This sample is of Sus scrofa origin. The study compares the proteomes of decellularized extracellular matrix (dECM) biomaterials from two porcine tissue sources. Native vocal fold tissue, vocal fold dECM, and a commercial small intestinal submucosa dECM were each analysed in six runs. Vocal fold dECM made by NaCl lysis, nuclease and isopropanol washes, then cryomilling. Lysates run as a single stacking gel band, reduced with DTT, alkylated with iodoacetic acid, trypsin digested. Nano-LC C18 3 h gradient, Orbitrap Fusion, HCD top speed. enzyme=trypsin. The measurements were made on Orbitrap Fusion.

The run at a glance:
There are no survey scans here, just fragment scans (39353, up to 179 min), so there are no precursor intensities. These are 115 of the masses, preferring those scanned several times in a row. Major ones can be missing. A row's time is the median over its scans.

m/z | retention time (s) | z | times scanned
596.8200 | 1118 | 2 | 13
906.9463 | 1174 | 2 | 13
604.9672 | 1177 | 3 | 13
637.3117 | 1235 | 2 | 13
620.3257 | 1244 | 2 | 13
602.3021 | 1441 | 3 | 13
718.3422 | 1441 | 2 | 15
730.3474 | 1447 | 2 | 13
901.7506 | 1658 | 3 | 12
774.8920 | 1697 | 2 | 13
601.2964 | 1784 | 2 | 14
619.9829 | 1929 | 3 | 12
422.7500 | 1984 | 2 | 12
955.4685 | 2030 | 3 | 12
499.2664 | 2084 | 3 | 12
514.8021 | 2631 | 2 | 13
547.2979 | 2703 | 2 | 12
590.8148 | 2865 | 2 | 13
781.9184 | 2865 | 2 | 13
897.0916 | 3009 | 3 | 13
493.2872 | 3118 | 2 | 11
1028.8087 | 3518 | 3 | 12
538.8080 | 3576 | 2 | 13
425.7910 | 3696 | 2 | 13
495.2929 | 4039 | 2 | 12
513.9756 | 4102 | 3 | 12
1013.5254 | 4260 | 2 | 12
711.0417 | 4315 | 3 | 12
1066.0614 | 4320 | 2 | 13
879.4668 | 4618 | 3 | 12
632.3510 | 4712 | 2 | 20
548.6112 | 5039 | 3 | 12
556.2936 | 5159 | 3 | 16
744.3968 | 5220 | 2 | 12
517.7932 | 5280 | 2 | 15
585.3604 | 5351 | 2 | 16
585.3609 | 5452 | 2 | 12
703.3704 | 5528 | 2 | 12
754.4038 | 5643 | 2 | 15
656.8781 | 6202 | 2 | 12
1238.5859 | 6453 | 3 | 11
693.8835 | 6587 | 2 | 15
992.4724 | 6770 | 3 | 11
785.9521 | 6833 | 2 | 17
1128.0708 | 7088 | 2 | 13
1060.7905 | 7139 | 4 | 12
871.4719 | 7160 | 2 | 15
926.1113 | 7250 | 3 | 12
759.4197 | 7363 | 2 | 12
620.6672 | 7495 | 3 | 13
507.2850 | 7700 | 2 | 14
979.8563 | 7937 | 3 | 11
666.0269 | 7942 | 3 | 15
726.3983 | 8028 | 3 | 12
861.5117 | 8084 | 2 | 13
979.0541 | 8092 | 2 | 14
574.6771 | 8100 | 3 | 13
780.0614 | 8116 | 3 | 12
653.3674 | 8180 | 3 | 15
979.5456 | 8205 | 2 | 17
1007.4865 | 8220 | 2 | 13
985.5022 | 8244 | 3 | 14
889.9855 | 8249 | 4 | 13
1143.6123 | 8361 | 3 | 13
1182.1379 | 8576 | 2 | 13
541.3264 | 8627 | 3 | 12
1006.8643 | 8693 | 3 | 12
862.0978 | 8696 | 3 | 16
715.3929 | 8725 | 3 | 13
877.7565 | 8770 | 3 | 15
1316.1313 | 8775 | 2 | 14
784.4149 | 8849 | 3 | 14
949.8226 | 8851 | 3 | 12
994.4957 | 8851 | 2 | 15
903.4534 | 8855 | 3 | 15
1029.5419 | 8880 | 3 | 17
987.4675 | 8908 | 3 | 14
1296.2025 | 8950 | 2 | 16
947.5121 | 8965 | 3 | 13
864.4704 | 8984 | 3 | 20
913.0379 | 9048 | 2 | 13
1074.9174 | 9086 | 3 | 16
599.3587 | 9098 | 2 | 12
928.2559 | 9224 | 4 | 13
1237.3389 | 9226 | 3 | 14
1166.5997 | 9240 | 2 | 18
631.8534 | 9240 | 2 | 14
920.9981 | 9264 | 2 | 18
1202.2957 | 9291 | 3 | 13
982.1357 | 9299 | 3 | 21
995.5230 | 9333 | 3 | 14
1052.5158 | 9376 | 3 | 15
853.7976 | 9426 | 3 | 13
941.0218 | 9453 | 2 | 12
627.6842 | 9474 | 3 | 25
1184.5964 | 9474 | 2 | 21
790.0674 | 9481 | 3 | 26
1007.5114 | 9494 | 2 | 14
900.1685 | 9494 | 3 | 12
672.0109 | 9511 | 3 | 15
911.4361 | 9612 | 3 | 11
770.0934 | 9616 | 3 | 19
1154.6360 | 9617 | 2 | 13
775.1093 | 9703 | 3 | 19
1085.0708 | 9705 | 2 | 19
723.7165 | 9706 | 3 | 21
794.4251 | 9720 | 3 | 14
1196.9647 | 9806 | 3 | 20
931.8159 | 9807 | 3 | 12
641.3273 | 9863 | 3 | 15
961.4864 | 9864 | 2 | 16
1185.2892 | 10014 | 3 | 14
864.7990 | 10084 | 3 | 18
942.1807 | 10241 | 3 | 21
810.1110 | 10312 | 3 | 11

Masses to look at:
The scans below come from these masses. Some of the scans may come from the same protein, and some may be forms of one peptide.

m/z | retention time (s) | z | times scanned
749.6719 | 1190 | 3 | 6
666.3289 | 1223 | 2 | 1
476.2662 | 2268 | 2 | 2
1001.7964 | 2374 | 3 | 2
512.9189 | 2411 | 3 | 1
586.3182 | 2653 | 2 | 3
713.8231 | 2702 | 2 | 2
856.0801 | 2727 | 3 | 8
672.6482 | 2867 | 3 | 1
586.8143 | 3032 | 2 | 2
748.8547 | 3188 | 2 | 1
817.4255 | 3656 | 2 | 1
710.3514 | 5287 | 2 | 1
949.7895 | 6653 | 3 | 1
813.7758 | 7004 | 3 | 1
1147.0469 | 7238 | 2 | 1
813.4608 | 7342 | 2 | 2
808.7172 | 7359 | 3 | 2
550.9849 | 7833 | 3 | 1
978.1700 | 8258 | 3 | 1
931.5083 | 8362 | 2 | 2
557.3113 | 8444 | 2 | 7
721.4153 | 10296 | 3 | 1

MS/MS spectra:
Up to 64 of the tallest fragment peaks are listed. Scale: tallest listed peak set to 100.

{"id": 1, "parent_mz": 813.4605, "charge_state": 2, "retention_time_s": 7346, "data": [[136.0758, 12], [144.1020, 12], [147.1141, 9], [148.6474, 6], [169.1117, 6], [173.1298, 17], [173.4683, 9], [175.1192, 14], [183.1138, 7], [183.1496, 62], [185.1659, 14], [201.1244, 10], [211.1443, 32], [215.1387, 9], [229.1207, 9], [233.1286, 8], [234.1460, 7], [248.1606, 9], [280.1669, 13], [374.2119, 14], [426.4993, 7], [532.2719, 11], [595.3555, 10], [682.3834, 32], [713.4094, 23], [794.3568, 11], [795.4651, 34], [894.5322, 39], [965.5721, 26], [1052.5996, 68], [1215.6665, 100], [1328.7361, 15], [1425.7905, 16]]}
Peptide matches:
#1 VTPIYSAVLSSFLTK (firm)
Protein: MYB binding protein 1a (MYBBP1A, A0A286ZYY8)
Interpreted peaks: 147.1141 y1; 248.1606 y2; 595.3555 y5; 682.3834 y6; 795.4651 y7; 894.5322 y8; 965.5721 y9; 1052.5996 y10; 1215.6665 y11; 1328.7361 y12; 1425.7905 y13; 713.4094 y13 2+; 201.1244 b2; 183.1138 b2-H2O; 280.1669 b3-H2O; 173.1298 a2; 183.1496 int. PI-CO; 211.1443 int. PI; 215.1387 int. LT; 374.2119 int. PIY; 136.0758 imm(Y)

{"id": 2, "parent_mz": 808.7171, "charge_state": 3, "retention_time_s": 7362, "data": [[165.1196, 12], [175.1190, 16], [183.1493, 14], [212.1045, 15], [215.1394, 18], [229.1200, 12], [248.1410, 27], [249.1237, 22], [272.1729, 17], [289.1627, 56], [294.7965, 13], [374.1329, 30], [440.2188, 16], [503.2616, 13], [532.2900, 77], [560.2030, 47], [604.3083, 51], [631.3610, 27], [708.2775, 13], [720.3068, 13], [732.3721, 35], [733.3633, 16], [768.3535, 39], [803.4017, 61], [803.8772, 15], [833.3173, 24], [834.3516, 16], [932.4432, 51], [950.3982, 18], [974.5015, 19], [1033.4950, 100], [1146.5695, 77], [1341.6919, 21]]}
Peptide matches:
#1 EFDADMAAVQTVITEAQTVDNR (good)
Protein: Laminin subunit gamma-2 (LAMC2, A0A4X1TYB6)
Interpreted peaks: 175.1190 y1; 289.1627 y2; 503.2616 y4; 604.3083 y5; 732.3721 y6; 803.4017 y7; 932.4432 y8; 1033.4950 y9; 1146.5695 y10; 950.3982 b9; 374.1329 b3-H2O; 560.2030 b5-H2O; 833.3173 b8-H2O; 249.1237 a2; 215.1394 int. IT

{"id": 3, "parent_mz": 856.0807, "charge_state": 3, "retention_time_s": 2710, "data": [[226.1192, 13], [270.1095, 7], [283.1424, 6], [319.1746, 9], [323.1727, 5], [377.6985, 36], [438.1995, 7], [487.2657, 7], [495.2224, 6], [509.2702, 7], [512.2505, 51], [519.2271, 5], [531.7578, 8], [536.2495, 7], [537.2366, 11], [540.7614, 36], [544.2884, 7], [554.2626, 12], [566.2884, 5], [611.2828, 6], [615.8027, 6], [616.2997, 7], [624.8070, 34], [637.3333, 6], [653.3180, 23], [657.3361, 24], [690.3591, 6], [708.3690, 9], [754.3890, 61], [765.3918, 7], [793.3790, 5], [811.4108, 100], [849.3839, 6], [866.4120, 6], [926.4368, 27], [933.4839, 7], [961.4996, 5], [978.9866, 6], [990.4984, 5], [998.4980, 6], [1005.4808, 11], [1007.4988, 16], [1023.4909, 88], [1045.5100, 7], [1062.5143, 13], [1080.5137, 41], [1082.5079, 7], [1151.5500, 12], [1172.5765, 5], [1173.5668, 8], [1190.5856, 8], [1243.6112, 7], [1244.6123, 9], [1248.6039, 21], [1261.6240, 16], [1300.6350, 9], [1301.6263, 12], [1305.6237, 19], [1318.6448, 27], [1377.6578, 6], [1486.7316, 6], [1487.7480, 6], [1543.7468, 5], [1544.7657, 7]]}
Peptide matches: unidentified

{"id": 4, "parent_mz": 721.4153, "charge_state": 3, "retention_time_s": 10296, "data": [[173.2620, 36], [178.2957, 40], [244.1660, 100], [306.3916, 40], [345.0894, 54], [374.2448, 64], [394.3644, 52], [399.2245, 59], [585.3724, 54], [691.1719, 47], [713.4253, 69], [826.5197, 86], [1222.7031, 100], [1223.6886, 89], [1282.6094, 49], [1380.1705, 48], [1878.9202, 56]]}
Peptide matches:
#1 ALVDILSEVPEAVLQEVLPK (good)
Protein: MYB binding protein 1a (MYBBP1A, A0A286ZYY8)
Interpreted peaks: 244.1660 y2; 713.4253 y6; 826.5197 y7; 1222.7031 y11; 399.2245 b4

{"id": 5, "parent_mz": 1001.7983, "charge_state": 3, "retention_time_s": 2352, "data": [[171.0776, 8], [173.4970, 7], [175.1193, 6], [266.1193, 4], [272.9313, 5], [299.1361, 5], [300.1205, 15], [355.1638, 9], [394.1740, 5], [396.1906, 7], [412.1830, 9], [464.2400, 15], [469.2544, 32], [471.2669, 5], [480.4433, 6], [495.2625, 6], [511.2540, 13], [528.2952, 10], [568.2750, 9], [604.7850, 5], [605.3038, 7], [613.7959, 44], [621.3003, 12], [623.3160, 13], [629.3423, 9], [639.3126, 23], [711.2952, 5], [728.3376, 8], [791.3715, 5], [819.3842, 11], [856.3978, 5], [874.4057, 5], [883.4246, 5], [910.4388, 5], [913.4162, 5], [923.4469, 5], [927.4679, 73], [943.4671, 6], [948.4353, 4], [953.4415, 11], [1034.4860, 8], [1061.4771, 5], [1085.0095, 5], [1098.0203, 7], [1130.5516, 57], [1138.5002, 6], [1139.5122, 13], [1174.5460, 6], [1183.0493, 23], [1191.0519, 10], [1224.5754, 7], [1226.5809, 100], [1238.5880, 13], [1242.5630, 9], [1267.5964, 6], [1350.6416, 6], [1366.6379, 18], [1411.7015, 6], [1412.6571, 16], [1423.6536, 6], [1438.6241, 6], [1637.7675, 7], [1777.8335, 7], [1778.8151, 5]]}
Peptide matches: no confident match

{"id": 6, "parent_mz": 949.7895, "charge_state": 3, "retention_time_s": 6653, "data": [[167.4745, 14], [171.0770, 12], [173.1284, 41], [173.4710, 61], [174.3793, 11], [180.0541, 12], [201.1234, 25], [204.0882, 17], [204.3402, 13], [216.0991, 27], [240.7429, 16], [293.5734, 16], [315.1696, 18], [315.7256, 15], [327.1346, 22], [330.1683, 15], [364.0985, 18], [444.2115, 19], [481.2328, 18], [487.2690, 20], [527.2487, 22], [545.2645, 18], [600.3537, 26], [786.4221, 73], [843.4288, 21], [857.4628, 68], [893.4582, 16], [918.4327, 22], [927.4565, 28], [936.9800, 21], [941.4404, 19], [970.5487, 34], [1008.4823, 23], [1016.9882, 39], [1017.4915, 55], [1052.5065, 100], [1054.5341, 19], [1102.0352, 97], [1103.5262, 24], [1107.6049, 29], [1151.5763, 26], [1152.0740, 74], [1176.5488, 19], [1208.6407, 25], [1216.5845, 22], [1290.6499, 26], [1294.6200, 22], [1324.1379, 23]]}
Peptide matches: no reliable match

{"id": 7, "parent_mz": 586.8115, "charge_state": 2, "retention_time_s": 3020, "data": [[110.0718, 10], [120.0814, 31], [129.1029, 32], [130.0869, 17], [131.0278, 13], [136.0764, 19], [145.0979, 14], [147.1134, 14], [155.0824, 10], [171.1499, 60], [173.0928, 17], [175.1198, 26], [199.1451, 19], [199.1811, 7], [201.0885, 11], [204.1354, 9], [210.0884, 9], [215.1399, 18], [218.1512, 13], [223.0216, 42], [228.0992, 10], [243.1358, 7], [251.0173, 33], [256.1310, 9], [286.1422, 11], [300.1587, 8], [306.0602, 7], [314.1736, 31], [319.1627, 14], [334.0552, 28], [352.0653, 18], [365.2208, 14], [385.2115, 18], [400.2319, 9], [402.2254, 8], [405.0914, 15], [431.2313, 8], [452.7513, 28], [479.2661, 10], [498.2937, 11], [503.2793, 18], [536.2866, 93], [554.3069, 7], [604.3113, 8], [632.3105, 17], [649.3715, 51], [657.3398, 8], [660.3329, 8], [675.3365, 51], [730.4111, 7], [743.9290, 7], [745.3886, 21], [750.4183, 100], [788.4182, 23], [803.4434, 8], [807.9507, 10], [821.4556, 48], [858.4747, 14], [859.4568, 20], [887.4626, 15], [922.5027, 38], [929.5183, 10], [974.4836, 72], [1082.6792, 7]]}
Peptide matches:
#1 VVDALGN(+0.98)AIDGK (firm)
Protein: ATP synthase F(1) complex subunit alpha, mitochondrial (ATP5F1A, P80021)
Interpreted peaks: 147.1134 y1; 204.1354 y2; 319.1627 y3; 503.2793 y5; 675.3365 y7; 788.4182 y8; 859.4568 y9; 974.4836 y10; 199.1451 b2; 314.1736 b3; 385.2115 b4; 498.2937 b5; 129.1029 y1-H2O; 130.0869 y1-NH3; 171.1499 a2; 286.1422 int. VDA; 300.1587 int. DAL

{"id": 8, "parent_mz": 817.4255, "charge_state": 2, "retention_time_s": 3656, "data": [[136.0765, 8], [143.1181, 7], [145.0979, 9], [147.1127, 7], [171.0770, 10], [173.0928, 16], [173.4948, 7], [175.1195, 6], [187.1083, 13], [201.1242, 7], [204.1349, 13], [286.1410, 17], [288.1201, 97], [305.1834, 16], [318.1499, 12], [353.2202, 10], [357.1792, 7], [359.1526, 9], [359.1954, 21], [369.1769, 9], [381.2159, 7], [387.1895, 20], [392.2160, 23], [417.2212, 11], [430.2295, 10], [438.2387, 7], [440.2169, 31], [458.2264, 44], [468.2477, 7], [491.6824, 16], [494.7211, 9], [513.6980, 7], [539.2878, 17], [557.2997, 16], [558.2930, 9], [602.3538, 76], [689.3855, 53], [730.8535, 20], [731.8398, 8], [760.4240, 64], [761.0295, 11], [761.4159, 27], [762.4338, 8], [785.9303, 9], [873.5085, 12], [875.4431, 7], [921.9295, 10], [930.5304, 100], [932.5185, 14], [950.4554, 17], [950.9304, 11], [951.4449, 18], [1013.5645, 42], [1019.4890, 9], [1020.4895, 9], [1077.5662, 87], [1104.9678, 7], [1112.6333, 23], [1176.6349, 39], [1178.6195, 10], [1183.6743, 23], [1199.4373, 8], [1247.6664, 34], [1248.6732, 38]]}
Peptide matches:
#1 TADVAVM(+15.99)GLASPLSTGK (firm)
Protein: Collagen alpha-1(XV) chain (A0A480RME8)
Interpreted peaks: 147.1127 y1; 204.1349 y2; 305.1834 y3; 392.2160 y4; 602.3538 y6; 689.3855 y7; 760.4240 y8; 873.5085 y9; 930.5304 y10; 1077.5662 y11; 539.2878 y11 2+; 1176.6349 y12; 1247.6664 y13; 173.0928 b2; 288.1201 b3; 387.1895 b4; 458.2264 b5; 557.2997 b6; 187.1083 y2-NH3; 1013.5645 y11-CH4SO; 1112.6333 y12-CH4SO; 1183.6743 y13-CH4SO; 369.1769 b4-H2O; 440.2169 b5-H2O; 145.0979 a2; 359.1954 a4; 430.2295 a5; 201.1242 int. LS; 286.1410 int. ADV; 318.1499 int. AVM(+15.99); 357.1792 int. ADVA; 417.2212 int. VAVM(+15.99); 1248.6732 y13 M+1

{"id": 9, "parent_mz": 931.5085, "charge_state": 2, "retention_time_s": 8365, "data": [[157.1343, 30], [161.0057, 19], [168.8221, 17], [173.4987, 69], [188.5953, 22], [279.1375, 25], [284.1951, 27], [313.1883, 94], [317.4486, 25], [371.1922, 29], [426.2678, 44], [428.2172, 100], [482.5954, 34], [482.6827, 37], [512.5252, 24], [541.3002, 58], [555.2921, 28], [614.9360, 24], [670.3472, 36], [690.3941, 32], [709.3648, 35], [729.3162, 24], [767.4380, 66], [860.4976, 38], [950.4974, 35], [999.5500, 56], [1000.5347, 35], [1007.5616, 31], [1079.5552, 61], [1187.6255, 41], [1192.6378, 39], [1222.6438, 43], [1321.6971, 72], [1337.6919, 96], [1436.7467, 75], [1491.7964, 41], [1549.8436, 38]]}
Peptide matches:
#1 ALQLVDNTFGLLMEGLK (good)
Protein: Ectonucleotide pyrophosphatase/phosphodiesterase family member 3 (ENPP3, K7GMV8)
Interpreted peaks: 690.3941 y6; 860.4976 y8; 1007.5616 y9; 1222.6438 y11; 1337.6919 y12; 1436.7467 y13; 1549.8436 y14; 313.1883 b3; 426.2678 b4; 157.1343 a2

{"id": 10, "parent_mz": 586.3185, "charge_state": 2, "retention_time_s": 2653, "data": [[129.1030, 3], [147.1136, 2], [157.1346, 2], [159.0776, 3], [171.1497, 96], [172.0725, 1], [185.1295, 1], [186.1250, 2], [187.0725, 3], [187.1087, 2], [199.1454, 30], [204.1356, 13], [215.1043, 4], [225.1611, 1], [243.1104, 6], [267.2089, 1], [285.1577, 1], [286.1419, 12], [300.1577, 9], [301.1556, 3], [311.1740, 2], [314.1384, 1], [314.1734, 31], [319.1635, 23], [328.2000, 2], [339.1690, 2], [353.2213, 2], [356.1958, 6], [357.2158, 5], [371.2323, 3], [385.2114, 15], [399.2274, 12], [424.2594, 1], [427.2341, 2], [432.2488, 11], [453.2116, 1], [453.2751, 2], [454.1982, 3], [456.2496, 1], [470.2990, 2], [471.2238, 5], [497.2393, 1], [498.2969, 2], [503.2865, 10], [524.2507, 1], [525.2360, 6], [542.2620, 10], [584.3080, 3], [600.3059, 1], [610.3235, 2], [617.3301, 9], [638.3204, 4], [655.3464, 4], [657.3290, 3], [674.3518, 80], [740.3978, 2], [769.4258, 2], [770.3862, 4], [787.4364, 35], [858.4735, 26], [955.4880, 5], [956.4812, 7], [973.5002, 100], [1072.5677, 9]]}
Against scan 7, this peptide measures about 0.99 Da lighter. Recurring here: scan 7's b2, b3, b4, b5, y1, y2, y3 and y5. Shifted by that mass: that scan's y7 to 674.3518, y8 to 787.4364, y9 to 858.4735, y10 to 973.5002.
Peptide matches:
#1 VVDALGNAIDGK (firm)
Protein: ATP synthase F(1) complex subunit alpha, mitochondrial (ATP5F1A, P80021)
Interpreted peaks: 147.1136 y1; 204.1356 y2; 319.1635 y3; 432.2488 y4; 503.2865 y5; 617.3301 y6; 674.3518 y7; 787.4364 y8; 858.4735 y9; 973.5002 y10; 1072.5677 y11; 199.1454 b2; 314.1734 b3; 385.2114 b4; 498.2969 b5; 740.3978 b8; 129.1030 y1-H2O; 186.1250 y2-H2O; 187.1087 y2-NH3; 301.1556 y3-H2O; 600.3059 y6-NH3; 657.3290 y7-NH3; 769.4258 y8-H2O; 955.4880 y10-H2O; 956.4812 y10-NH3; 171.1497 a2; 357.2158 a4; 470.2990 a5; 157.1346 int. AL-CO; 159.0776 int. DA-CO; 172.0725 int. GN; 185.1295 int. AL; 187.0725 int. DA; 215.1043 int. VD; 243.1104 int. GNA; 285.1577 int. LGN; 286.1419 int. VDA; 300.1577 int. DAL; 356.1958 int. ALGN; 399.2274 int. VDAL

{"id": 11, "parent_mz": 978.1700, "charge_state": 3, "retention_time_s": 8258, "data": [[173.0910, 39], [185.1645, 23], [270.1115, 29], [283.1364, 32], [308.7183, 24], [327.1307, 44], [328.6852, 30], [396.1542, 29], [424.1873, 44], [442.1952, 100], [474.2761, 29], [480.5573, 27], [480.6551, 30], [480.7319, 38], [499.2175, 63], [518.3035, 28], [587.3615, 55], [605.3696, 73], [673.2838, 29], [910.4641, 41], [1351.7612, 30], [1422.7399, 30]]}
Peptide matches:
#1 FSAVLVEPPPLSLPGAGLSAQDLSSGPGDGP (tentative)
Protein: Transcription intermediary factor 1-beta (TRIM28, A0A8D1AHL9), if the peptide is right
Interpreted peaks: 173.0910 y2; 442.1952 y5; 499.2175 y6; 673.2838 y8; 518.3035 b5; 270.1115 y3-H2O; 327.1307 y4-H2O; 424.1873 y5-H2O; 605.3696 int. PPPLSL

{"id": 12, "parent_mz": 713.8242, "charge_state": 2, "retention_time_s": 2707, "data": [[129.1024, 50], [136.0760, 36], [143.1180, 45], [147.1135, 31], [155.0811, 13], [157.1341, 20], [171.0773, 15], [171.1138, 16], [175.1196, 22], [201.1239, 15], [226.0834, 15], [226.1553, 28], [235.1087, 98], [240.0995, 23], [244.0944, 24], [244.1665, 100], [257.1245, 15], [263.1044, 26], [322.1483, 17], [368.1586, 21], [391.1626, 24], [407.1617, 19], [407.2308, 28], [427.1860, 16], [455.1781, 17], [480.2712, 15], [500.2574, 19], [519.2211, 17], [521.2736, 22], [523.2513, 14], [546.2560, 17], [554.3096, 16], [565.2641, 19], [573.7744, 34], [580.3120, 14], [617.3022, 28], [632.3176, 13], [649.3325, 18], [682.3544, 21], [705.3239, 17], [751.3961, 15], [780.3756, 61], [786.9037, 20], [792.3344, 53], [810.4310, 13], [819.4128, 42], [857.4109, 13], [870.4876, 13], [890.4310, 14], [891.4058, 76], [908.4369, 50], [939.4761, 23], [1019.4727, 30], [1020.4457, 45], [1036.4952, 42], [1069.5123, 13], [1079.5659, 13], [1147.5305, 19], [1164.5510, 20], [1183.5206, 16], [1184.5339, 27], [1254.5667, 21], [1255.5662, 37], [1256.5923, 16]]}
Peptide matches:
#1 DFQQQMQNYPK (firm)
Protein: CD63 antigen (CD63, A0A4X1W9Y5)
Interpreted peaks: 147.1135 y1; 244.1665 y2; 407.2308 y3; 521.2736 y4; 649.3325 y5; 780.3756 y6; 908.4369 y7; 1036.4952 y8; 1164.5510 y9; 263.1044 b2; 391.1626 b3; 519.2211 b4; 129.1024 y1-H2O; 226.1553 y2-H2O; 891.4058 y7-NH3; 1019.4727 y8-NH3; 1147.5305 y9-NH3; 235.1087 a2; 257.1245 int. QQ; 136.0760 imm(Y)

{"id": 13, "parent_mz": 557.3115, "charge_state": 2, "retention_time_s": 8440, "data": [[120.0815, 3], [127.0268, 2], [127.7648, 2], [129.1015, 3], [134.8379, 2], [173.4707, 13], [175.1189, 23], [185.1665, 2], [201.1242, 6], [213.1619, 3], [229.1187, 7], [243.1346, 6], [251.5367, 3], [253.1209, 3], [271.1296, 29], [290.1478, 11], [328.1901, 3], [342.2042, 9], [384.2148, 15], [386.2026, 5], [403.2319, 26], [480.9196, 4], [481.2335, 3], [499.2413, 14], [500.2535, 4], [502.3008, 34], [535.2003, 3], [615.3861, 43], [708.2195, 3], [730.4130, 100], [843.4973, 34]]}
Peptide matches:
#1 (+27.99)-EIIDLVLDR (tentative)
#2 (+27.99)-ELIDLVLDR (tentative)
Protein: Tubulin alpha-1B chain (TUBA1B, Q2XVP4) (or a close relative)
Interpreted peaks, assuming the first: 175.1189 y1; 290.1478 y2; 403.2319 y3; 502.3008 y4; 615.3861 y5; 730.4130 y6; 843.4973 y7; 271.1296 b2; 384.2148 b3; 499.2413 b4; 386.2026 y3-NH3; 253.1209 b2-H2O; 481.2335 b4-H2O; 243.1346 a2; 185.1665 int. LV-CO; 201.1242 int. ID-CO; 213.1619 int. LV; 229.1187 int. ID; 328.1901 int. DLV; 342.2042 int. IID

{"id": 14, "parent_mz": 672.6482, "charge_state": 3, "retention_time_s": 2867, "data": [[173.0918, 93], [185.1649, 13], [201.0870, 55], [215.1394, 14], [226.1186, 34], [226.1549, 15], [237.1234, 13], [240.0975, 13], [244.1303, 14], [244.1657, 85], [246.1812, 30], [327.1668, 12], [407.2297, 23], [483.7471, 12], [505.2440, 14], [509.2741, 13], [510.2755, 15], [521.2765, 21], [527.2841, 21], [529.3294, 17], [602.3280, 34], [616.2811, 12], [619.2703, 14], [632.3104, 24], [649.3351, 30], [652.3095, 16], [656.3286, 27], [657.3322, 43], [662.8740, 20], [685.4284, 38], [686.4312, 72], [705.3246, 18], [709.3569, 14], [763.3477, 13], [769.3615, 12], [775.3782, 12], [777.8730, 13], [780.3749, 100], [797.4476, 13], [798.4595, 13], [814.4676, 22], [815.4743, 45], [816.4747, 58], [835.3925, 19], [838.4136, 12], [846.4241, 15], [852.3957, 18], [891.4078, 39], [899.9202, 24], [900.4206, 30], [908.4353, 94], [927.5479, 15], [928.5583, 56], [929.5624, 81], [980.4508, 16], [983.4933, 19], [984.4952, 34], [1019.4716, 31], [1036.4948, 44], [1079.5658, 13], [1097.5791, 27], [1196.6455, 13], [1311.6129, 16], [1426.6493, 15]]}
Against scan 12, this peptide measures about 589.29 Da heavier. The peaks in common include scan 12's y2, y3, y4, y5, y6, y7 and y8. Moved by the same mass: scan 12's b2 to 852.3957 (b7 here), b3 to 980.4508 (b8 here).
Peptide matches:
#1 AEFNKDFQQQMQNYPK (firm)
Protein: CD63 antigen (CD63, A0A4X1W9Y5)
Interpreted peaks: 244.1657 y2; 407.2297 y3; 521.2765 y4; 649.3351 y5; 780.3749 y6; 908.4353 y7; 1036.4948 y8; 1311.6129 y10; 1426.6493 y11; 777.8730 y12 2+; 201.0870 b2; 705.3246 b6; 852.3957 b7; 980.4508 b8; 226.1549 y2-H2O; 632.3104 y5-NH3; 763.3477 y6-NH3; 891.4078 y7-NH3; 1019.4716 y8-NH3; 769.3615 y12-NH3 2+; 899.9202 y14-NH3 2+; 173.0918 a2; 244.1303 int. KD; 505.2440 int. FNKD; 900.4206 y14-NH3 2+ M+1

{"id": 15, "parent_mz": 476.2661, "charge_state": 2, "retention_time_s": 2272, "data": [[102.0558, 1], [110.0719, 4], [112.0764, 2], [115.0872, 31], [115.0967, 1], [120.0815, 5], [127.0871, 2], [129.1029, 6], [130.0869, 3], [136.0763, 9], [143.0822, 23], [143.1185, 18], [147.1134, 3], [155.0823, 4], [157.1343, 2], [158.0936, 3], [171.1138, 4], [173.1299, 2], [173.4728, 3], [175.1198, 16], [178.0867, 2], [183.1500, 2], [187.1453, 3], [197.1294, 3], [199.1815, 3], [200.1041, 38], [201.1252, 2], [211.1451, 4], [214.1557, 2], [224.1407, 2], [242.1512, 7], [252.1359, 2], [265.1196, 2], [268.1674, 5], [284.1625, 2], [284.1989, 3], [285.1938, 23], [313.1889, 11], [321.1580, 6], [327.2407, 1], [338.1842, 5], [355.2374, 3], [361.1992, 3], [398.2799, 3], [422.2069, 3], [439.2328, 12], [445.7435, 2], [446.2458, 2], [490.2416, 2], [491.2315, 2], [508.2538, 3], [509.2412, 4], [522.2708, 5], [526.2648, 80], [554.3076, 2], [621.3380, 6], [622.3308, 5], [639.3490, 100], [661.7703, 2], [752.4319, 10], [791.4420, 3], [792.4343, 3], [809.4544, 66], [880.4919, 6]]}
Peptide matches:
#1 AAGLLSTYR (firm)
Protein: Collagen alpha-1(XV) chain (A0A480RME8)
Interpreted peaks: 175.1198 y1; 338.1842 y2; 439.2328 y3; 526.2648 y4; 639.3490 y5; 752.4319 y6; 809.4544 y7; 880.4919 y8; 143.0822 b2; 200.1041 b3; 313.1889 b4; 158.0936 y1-NH3; 321.1580 y2-NH3; 422.2069 y3-NH3; 508.2538 y4-H2O; 509.2412 y4-NH3; 621.3380 y5-H2O; 791.4420 y7-H2O; 792.4343 y7-NH3; 115.0872 a2; 285.1938 a4; 143.1185 int. GL-CO; 171.1138 int. GL; 173.1299 int. LS-CO; 201.1252 int. LS; 242.1512 int. AGL; 265.1196 int. TY; 284.1989 int. GLL; 355.2374 int. AGLL; 136.0763 imm(Y)

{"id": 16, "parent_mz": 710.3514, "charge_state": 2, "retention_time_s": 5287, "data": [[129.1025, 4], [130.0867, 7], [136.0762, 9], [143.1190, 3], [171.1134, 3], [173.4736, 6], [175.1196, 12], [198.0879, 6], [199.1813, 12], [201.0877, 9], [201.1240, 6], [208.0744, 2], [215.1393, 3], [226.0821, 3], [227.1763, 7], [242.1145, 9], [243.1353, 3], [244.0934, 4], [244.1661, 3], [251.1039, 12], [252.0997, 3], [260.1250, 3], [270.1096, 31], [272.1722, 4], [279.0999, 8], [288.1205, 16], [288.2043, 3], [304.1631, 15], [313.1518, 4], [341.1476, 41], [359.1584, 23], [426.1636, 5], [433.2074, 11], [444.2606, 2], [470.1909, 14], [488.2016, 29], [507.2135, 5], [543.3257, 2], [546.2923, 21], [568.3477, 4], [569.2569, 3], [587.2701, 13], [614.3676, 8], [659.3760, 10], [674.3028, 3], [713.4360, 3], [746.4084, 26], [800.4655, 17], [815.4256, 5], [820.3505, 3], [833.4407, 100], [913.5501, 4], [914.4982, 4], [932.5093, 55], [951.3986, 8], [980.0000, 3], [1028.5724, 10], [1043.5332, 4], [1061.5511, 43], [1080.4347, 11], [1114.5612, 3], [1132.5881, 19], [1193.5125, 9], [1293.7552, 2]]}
Peptide matches:
#1 (+27.99)-TGTAEVSSILEER (fair)
Protein: ATP synthase F(1) complex subunit alpha, mitochondrial (ATP5F1A, P80021), if the peptide is right
Interpreted peaks: 175.1196 y1; 304.1631 y2; 433.2074 y3; 546.2923 y4; 659.3760 y5; 746.4084 y6; 833.4407 y7; 932.5093 y8; 1061.5511 y9; 1132.5881 y10; 288.1205 b3; 359.1584 b4; 488.2016 b5; 587.2701 b6; 674.3028 b7; 815.4256 y7-H2O; 914.4982 y8-H2O; 1043.5332 y9-H2O; 270.1096 b3-H2O; 341.1476 b4-H2O; 470.1909 b5-H2O; 569.2569 b6-H2O; 260.1250 a3; 199.1813 int. IL-CO; 201.0877 int. AE; 201.1240 int. SI; 215.1393 int. LE-CO; 227.1763 int. IL; 243.1353 int. LE

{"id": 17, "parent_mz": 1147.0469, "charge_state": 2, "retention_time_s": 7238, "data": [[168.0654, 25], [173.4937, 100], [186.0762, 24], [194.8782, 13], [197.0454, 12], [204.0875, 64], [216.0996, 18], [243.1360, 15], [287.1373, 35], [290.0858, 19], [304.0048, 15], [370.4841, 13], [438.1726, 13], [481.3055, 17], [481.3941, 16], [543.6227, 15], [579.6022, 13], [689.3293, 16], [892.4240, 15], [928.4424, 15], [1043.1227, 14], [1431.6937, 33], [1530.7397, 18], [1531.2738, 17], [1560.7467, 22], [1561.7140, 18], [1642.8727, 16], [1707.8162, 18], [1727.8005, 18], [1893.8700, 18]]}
Peptide matches:
#1 SQALDAFESSDYTAAITFLDK (good)
Protein: DnaJ homolog subfamily C member 3 (A0A8D0P7N9)
Interpreted peaks: 1431.6937 y13; 1560.7467 y14; 1707.8162 y15; 1893.8700 y17; 216.0996 b2; 287.1373 b3

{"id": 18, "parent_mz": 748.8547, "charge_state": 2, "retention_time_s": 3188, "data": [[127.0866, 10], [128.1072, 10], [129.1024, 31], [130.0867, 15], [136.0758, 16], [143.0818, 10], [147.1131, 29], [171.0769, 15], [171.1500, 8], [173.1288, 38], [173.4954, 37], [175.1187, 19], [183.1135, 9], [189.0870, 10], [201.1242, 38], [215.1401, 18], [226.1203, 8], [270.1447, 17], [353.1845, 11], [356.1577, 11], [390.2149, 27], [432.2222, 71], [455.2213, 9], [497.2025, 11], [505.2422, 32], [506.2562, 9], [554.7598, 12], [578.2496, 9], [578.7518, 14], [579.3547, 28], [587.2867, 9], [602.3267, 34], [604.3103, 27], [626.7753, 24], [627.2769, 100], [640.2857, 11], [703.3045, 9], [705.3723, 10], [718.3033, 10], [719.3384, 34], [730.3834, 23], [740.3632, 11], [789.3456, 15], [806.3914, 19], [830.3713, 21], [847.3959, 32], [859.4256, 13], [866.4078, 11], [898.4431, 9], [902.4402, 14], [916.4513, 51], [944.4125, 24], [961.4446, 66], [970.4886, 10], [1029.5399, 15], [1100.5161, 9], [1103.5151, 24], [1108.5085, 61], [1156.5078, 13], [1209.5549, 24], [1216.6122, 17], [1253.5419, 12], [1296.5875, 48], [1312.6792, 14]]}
Peptide matches:
#1 VTSTFNQDVDGWK (firm)
Protein: Laminin subunit gamma-2 (LAMC2, A0A4X1TYB6)
Interpreted peaks: 147.1131 y1; 390.2149 y3; 505.2422 y4; 604.3103 y5; 719.3384 y6; 847.3959 y7; 961.4446 y8; 1108.5085 y9; 554.7598 y9 2+; 1209.5549 y10; 1296.5875 y11; 201.1242 b2; 129.1024 y1-H2O; 130.0867 y1-NH3; 587.2867 y5-NH3; 830.3713 y7-NH3; 944.4125 y8-NH3; 640.2857 y11-NH3 2+; 183.1135 b2-H2O; 270.1447 b3-H2O; 173.1288 a2; 171.0769 int. TS-H2O; 189.0870 int. TS

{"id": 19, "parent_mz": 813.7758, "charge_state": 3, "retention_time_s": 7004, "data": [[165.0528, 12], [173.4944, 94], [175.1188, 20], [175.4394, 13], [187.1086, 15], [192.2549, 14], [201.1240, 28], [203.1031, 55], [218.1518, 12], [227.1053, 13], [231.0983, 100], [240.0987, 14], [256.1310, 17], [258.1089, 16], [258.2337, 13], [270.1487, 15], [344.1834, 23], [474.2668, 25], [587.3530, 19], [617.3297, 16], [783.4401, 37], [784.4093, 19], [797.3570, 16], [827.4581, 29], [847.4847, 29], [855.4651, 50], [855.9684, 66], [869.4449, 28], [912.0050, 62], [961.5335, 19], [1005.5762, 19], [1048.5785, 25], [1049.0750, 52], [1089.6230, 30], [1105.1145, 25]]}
Peptide matches:
#1 TELSSVLGSPEHLELFLLAQQK (good)
Protein: MYB binding protein 1a (MYBBP1A, A0A286ZYY8)
Interpreted peaks: 474.2668 y4; 587.3530 y5; 1089.6230 y9; 783.4401 y13 2+; 855.4651 y15 2+; 912.0050 y16 2+; 961.5335 y17 2+; 1048.5785 y19 2+; 1105.1145 y20 2+; 231.0983 b2; 344.1834 b3; 203.1031 a2; 187.1086 int. SV; 201.1240 int. LS; 855.9684 y15 2+ M+1; 1049.0750 y19 2+ M+1

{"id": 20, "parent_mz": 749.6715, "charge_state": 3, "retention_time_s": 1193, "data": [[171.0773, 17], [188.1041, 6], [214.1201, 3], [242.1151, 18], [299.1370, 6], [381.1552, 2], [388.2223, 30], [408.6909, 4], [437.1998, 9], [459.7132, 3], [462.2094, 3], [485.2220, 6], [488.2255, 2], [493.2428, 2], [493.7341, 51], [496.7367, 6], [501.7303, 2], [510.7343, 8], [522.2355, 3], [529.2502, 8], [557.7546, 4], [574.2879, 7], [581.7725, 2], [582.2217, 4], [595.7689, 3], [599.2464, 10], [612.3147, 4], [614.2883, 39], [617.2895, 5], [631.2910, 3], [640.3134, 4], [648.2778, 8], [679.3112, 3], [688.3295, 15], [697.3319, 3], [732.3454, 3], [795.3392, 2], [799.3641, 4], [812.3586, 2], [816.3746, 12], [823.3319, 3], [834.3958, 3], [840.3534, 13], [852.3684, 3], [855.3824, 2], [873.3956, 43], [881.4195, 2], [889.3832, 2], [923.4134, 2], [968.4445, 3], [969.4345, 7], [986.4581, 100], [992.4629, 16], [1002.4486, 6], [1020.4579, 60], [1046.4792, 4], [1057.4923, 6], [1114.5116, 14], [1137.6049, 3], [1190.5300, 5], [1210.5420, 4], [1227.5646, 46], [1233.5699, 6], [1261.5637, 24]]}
Peptide matches:
#1 LM(+15.99)M(+15.99)NVPGGGPAAVMMMGHSNGR (tentative)
Protein: SH3 and multiple ankyrin repeat domains 2 (SHANK2, A0A287BBM7), if the peptide is right
Interpreted peaks: 1190.5300 y11; 595.7689 y11 2+; 1261.5637 y12; 631.2910 y12 2+; 889.3832 b9; 986.4581 b10; 1057.4923 b11; 1227.5646 b13; 968.4445 b10-H2O; 969.4345 b10-NH3; 1210.5420 b13-NH3

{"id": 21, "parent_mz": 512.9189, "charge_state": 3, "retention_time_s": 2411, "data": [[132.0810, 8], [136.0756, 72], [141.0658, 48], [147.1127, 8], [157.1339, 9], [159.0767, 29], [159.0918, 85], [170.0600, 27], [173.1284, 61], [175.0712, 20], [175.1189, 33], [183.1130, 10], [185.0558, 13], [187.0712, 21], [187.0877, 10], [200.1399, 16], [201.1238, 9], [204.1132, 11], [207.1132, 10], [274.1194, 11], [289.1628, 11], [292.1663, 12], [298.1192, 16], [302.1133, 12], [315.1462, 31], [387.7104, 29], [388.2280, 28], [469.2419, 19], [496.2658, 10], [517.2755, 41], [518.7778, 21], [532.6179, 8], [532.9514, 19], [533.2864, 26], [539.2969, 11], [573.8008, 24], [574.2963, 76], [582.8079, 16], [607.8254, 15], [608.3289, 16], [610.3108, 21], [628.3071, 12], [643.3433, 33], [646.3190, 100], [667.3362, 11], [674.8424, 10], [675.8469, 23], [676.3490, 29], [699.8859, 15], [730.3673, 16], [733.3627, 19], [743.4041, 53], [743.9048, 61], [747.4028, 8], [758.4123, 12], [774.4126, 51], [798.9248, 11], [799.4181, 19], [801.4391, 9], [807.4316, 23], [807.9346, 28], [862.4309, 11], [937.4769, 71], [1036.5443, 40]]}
Peptide matches:
#1 ADWQVYKEEVNR (firm)
Protein: Transcription factor A, mitochondrial (TFAM, Q5D144)
Interpreted peaks: 175.1189 y1; 289.1628 y2; 388.2280 y3; 517.2755 y4; 646.3190 y5; 774.4126 y6; 387.7104 y6 2+; 937.4769 y7; 469.2419 y7 2+; 1036.5443 y8; 518.7778 y8 2+; 582.8079 y9 2+; 675.8469 y10 2+; 733.3627 y11 2+; 187.0712 b2; 628.3071 y5-H2O; 315.1462 y5-NH3 2+; 573.8008 y9-H2O 2+; 574.2963 y9-NH3 2+; 667.3362 y10-NH3 2+; 159.0767 a2; 274.1194 int. DW-CO; 292.1663 int. YK; 302.1133 int. DW; 136.0756 imm(Y); 159.0918 imm(W); 676.3490 y10 2+ M+1

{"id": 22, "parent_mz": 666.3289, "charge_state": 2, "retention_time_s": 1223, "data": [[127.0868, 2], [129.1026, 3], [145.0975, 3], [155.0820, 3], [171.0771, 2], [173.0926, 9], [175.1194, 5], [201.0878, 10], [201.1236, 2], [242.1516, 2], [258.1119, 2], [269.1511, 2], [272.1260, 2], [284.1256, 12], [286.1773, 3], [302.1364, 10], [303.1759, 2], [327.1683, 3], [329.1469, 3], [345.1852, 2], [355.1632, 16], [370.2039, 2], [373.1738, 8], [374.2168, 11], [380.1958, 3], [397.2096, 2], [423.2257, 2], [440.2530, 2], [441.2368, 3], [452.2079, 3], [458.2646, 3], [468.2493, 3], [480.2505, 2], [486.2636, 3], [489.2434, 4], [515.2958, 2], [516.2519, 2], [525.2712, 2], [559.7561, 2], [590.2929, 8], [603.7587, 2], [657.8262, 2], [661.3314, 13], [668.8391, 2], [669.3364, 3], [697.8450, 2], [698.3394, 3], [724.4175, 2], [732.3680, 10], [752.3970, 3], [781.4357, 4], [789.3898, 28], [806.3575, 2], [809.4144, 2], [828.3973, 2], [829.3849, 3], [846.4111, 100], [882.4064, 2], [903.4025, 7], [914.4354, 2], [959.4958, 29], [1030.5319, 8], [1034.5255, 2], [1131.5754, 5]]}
Peptide matches:
#1 AETALGGAATDAQR (firm)
Protein: Laminin subunit gamma-2 (LAMC2, A0A4X1TYB6)
Interpreted peaks: 175.1194 y1; 303.1759 y2; 374.2168 y3; 489.2434 y4; 590.2929 y5; 661.3314 y6; 732.3680 y7; 789.3898 y8; 846.4111 y9; 959.4958 y10; 480.2505 y10 2+; 1030.5319 y11; 1131.5754 y12; 201.0878 b2; 302.1364 b3; 373.1738 b4; 486.2636 b5; 828.3973 y9-H2O; 829.3849 y9-NH3; 284.1256 b3-H2O; 355.1632 b4-H2O; 468.2493 b5-H2O; 525.2712 b6-H2O; 173.0926 a2; 458.2646 a5; 657.8262 prec-NH3 2+; 242.1516 int. ALG; 286.1773 int. TAL

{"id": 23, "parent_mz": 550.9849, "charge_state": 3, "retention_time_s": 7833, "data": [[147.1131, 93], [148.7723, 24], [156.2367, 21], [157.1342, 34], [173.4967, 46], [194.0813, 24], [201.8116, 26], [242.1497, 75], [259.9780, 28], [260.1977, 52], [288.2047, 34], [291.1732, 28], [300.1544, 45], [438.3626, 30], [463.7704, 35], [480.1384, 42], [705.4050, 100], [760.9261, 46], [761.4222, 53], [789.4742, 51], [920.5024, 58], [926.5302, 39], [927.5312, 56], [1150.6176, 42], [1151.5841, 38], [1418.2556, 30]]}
Peptide matches:
#1 LQALDLAHWLMVLK (good)
Protein: Calcium-transporting ATPase (ATP2A1, A0A8D1AY45)
Interpreted peaks: 147.1131 y1; 260.1977 y2; 789.4742 y6; 926.5302 y7; 463.7704 y7 2+; 705.4050 y12 2+; 242.1497 b2; 760.9261 y13-NH3 2+; 300.1544 int. ALD; 761.4222 y13-NH3 2+ M+1

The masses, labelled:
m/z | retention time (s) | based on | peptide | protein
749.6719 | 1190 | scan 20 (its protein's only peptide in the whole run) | LM(+15.99)M(+15.99)NVPGGGPAAVMMMGHSNGR (uncertain) | SHANK2, if the peptide is right (rests on one peptide)
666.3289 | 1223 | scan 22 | AETALGGAATDAQR | LAMC2
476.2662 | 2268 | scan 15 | AAGLLSTYR | Collagen alpha-1(XV) chain (A0A480RME8)
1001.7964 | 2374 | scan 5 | unassigned | -
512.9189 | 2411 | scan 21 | ADWQVYKEEVNR | TFAM
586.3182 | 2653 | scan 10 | VVDALGNAIDGK | ATP5F1A
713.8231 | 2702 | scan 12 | DFQQQMQNYPK | CD63
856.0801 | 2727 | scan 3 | unassigned | -
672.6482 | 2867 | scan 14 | AEFNKDFQQQMQNYPK | CD63
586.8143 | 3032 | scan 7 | VVDALGN(+0.98)AIDGK | ATP5F1A
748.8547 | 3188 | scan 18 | VTSTFNQDVDGWK | LAMC2
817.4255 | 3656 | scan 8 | TADVAVM(+15.99)GLASPLSTGK | Collagen alpha-1(XV) chain (A0A480RME8)
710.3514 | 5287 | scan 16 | (+27.99)-TGTAEVSSILEER (uncertain) | ATP5F1A, if the peptide is right
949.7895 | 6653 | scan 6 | unassigned | -
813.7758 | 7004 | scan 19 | TELSSVLGSPEHLELFLLAQQK | MYBBP1A
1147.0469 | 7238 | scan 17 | SQALDAFESSDYTAAITFLDK | DnaJ homolog subfamily C member 3 (A0A8D0P7N9)
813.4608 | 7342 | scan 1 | VTPIYSAVLSSFLTK | MYBBP1A
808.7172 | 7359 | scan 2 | EFDADMAAVQTVITEAQTVDNR | LAMC2
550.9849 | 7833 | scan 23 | LQALDLAHWLMVLK | ATP2A1
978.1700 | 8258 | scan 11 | FSAVLVEPPPLSLPGAGLSAQDLSSGPGDGP (uncertain) | TRIM28, if the peptide is right
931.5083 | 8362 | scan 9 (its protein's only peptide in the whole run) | ALQLVDNTFGLLMEGLK | ENPP3 (rests on one peptide)
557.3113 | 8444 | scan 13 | (+27.99)-EIIDLVLDR (I or L uncertain) | TUBA1B (or a close relative)
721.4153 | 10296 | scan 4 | ALVDILSEVPEAVLQEVLPK | MYBBP1A

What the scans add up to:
- Scans 1, 4 and 19: 3 peptides of MYB binding protein 1a (MYBBP1A, A0A286ZYY8). These scans cover residues 184-203, 207-228 and 1070-1084 of its 1594 residues.
- Scans 2, 18 and 22: 3 peptides of Laminin subunit gamma-2 (LAMC2, A0A4X1TYB6). These scans cover residues 207-219, 991-1004 and 1064-1085 of its 1191 residues.
- Scans 8 and 15: 2 peptides of Collagen alpha-1(XV) chain (A0A480RME8). These scans cover residues 1221-1229 and 1322-1338 of its 1366 residues.
- Scans 12 and 14: 2 peptides of CD63 antigen (CD63, A0A4X1W9Y5). These scans cover residues 139-154 of its 329 residues.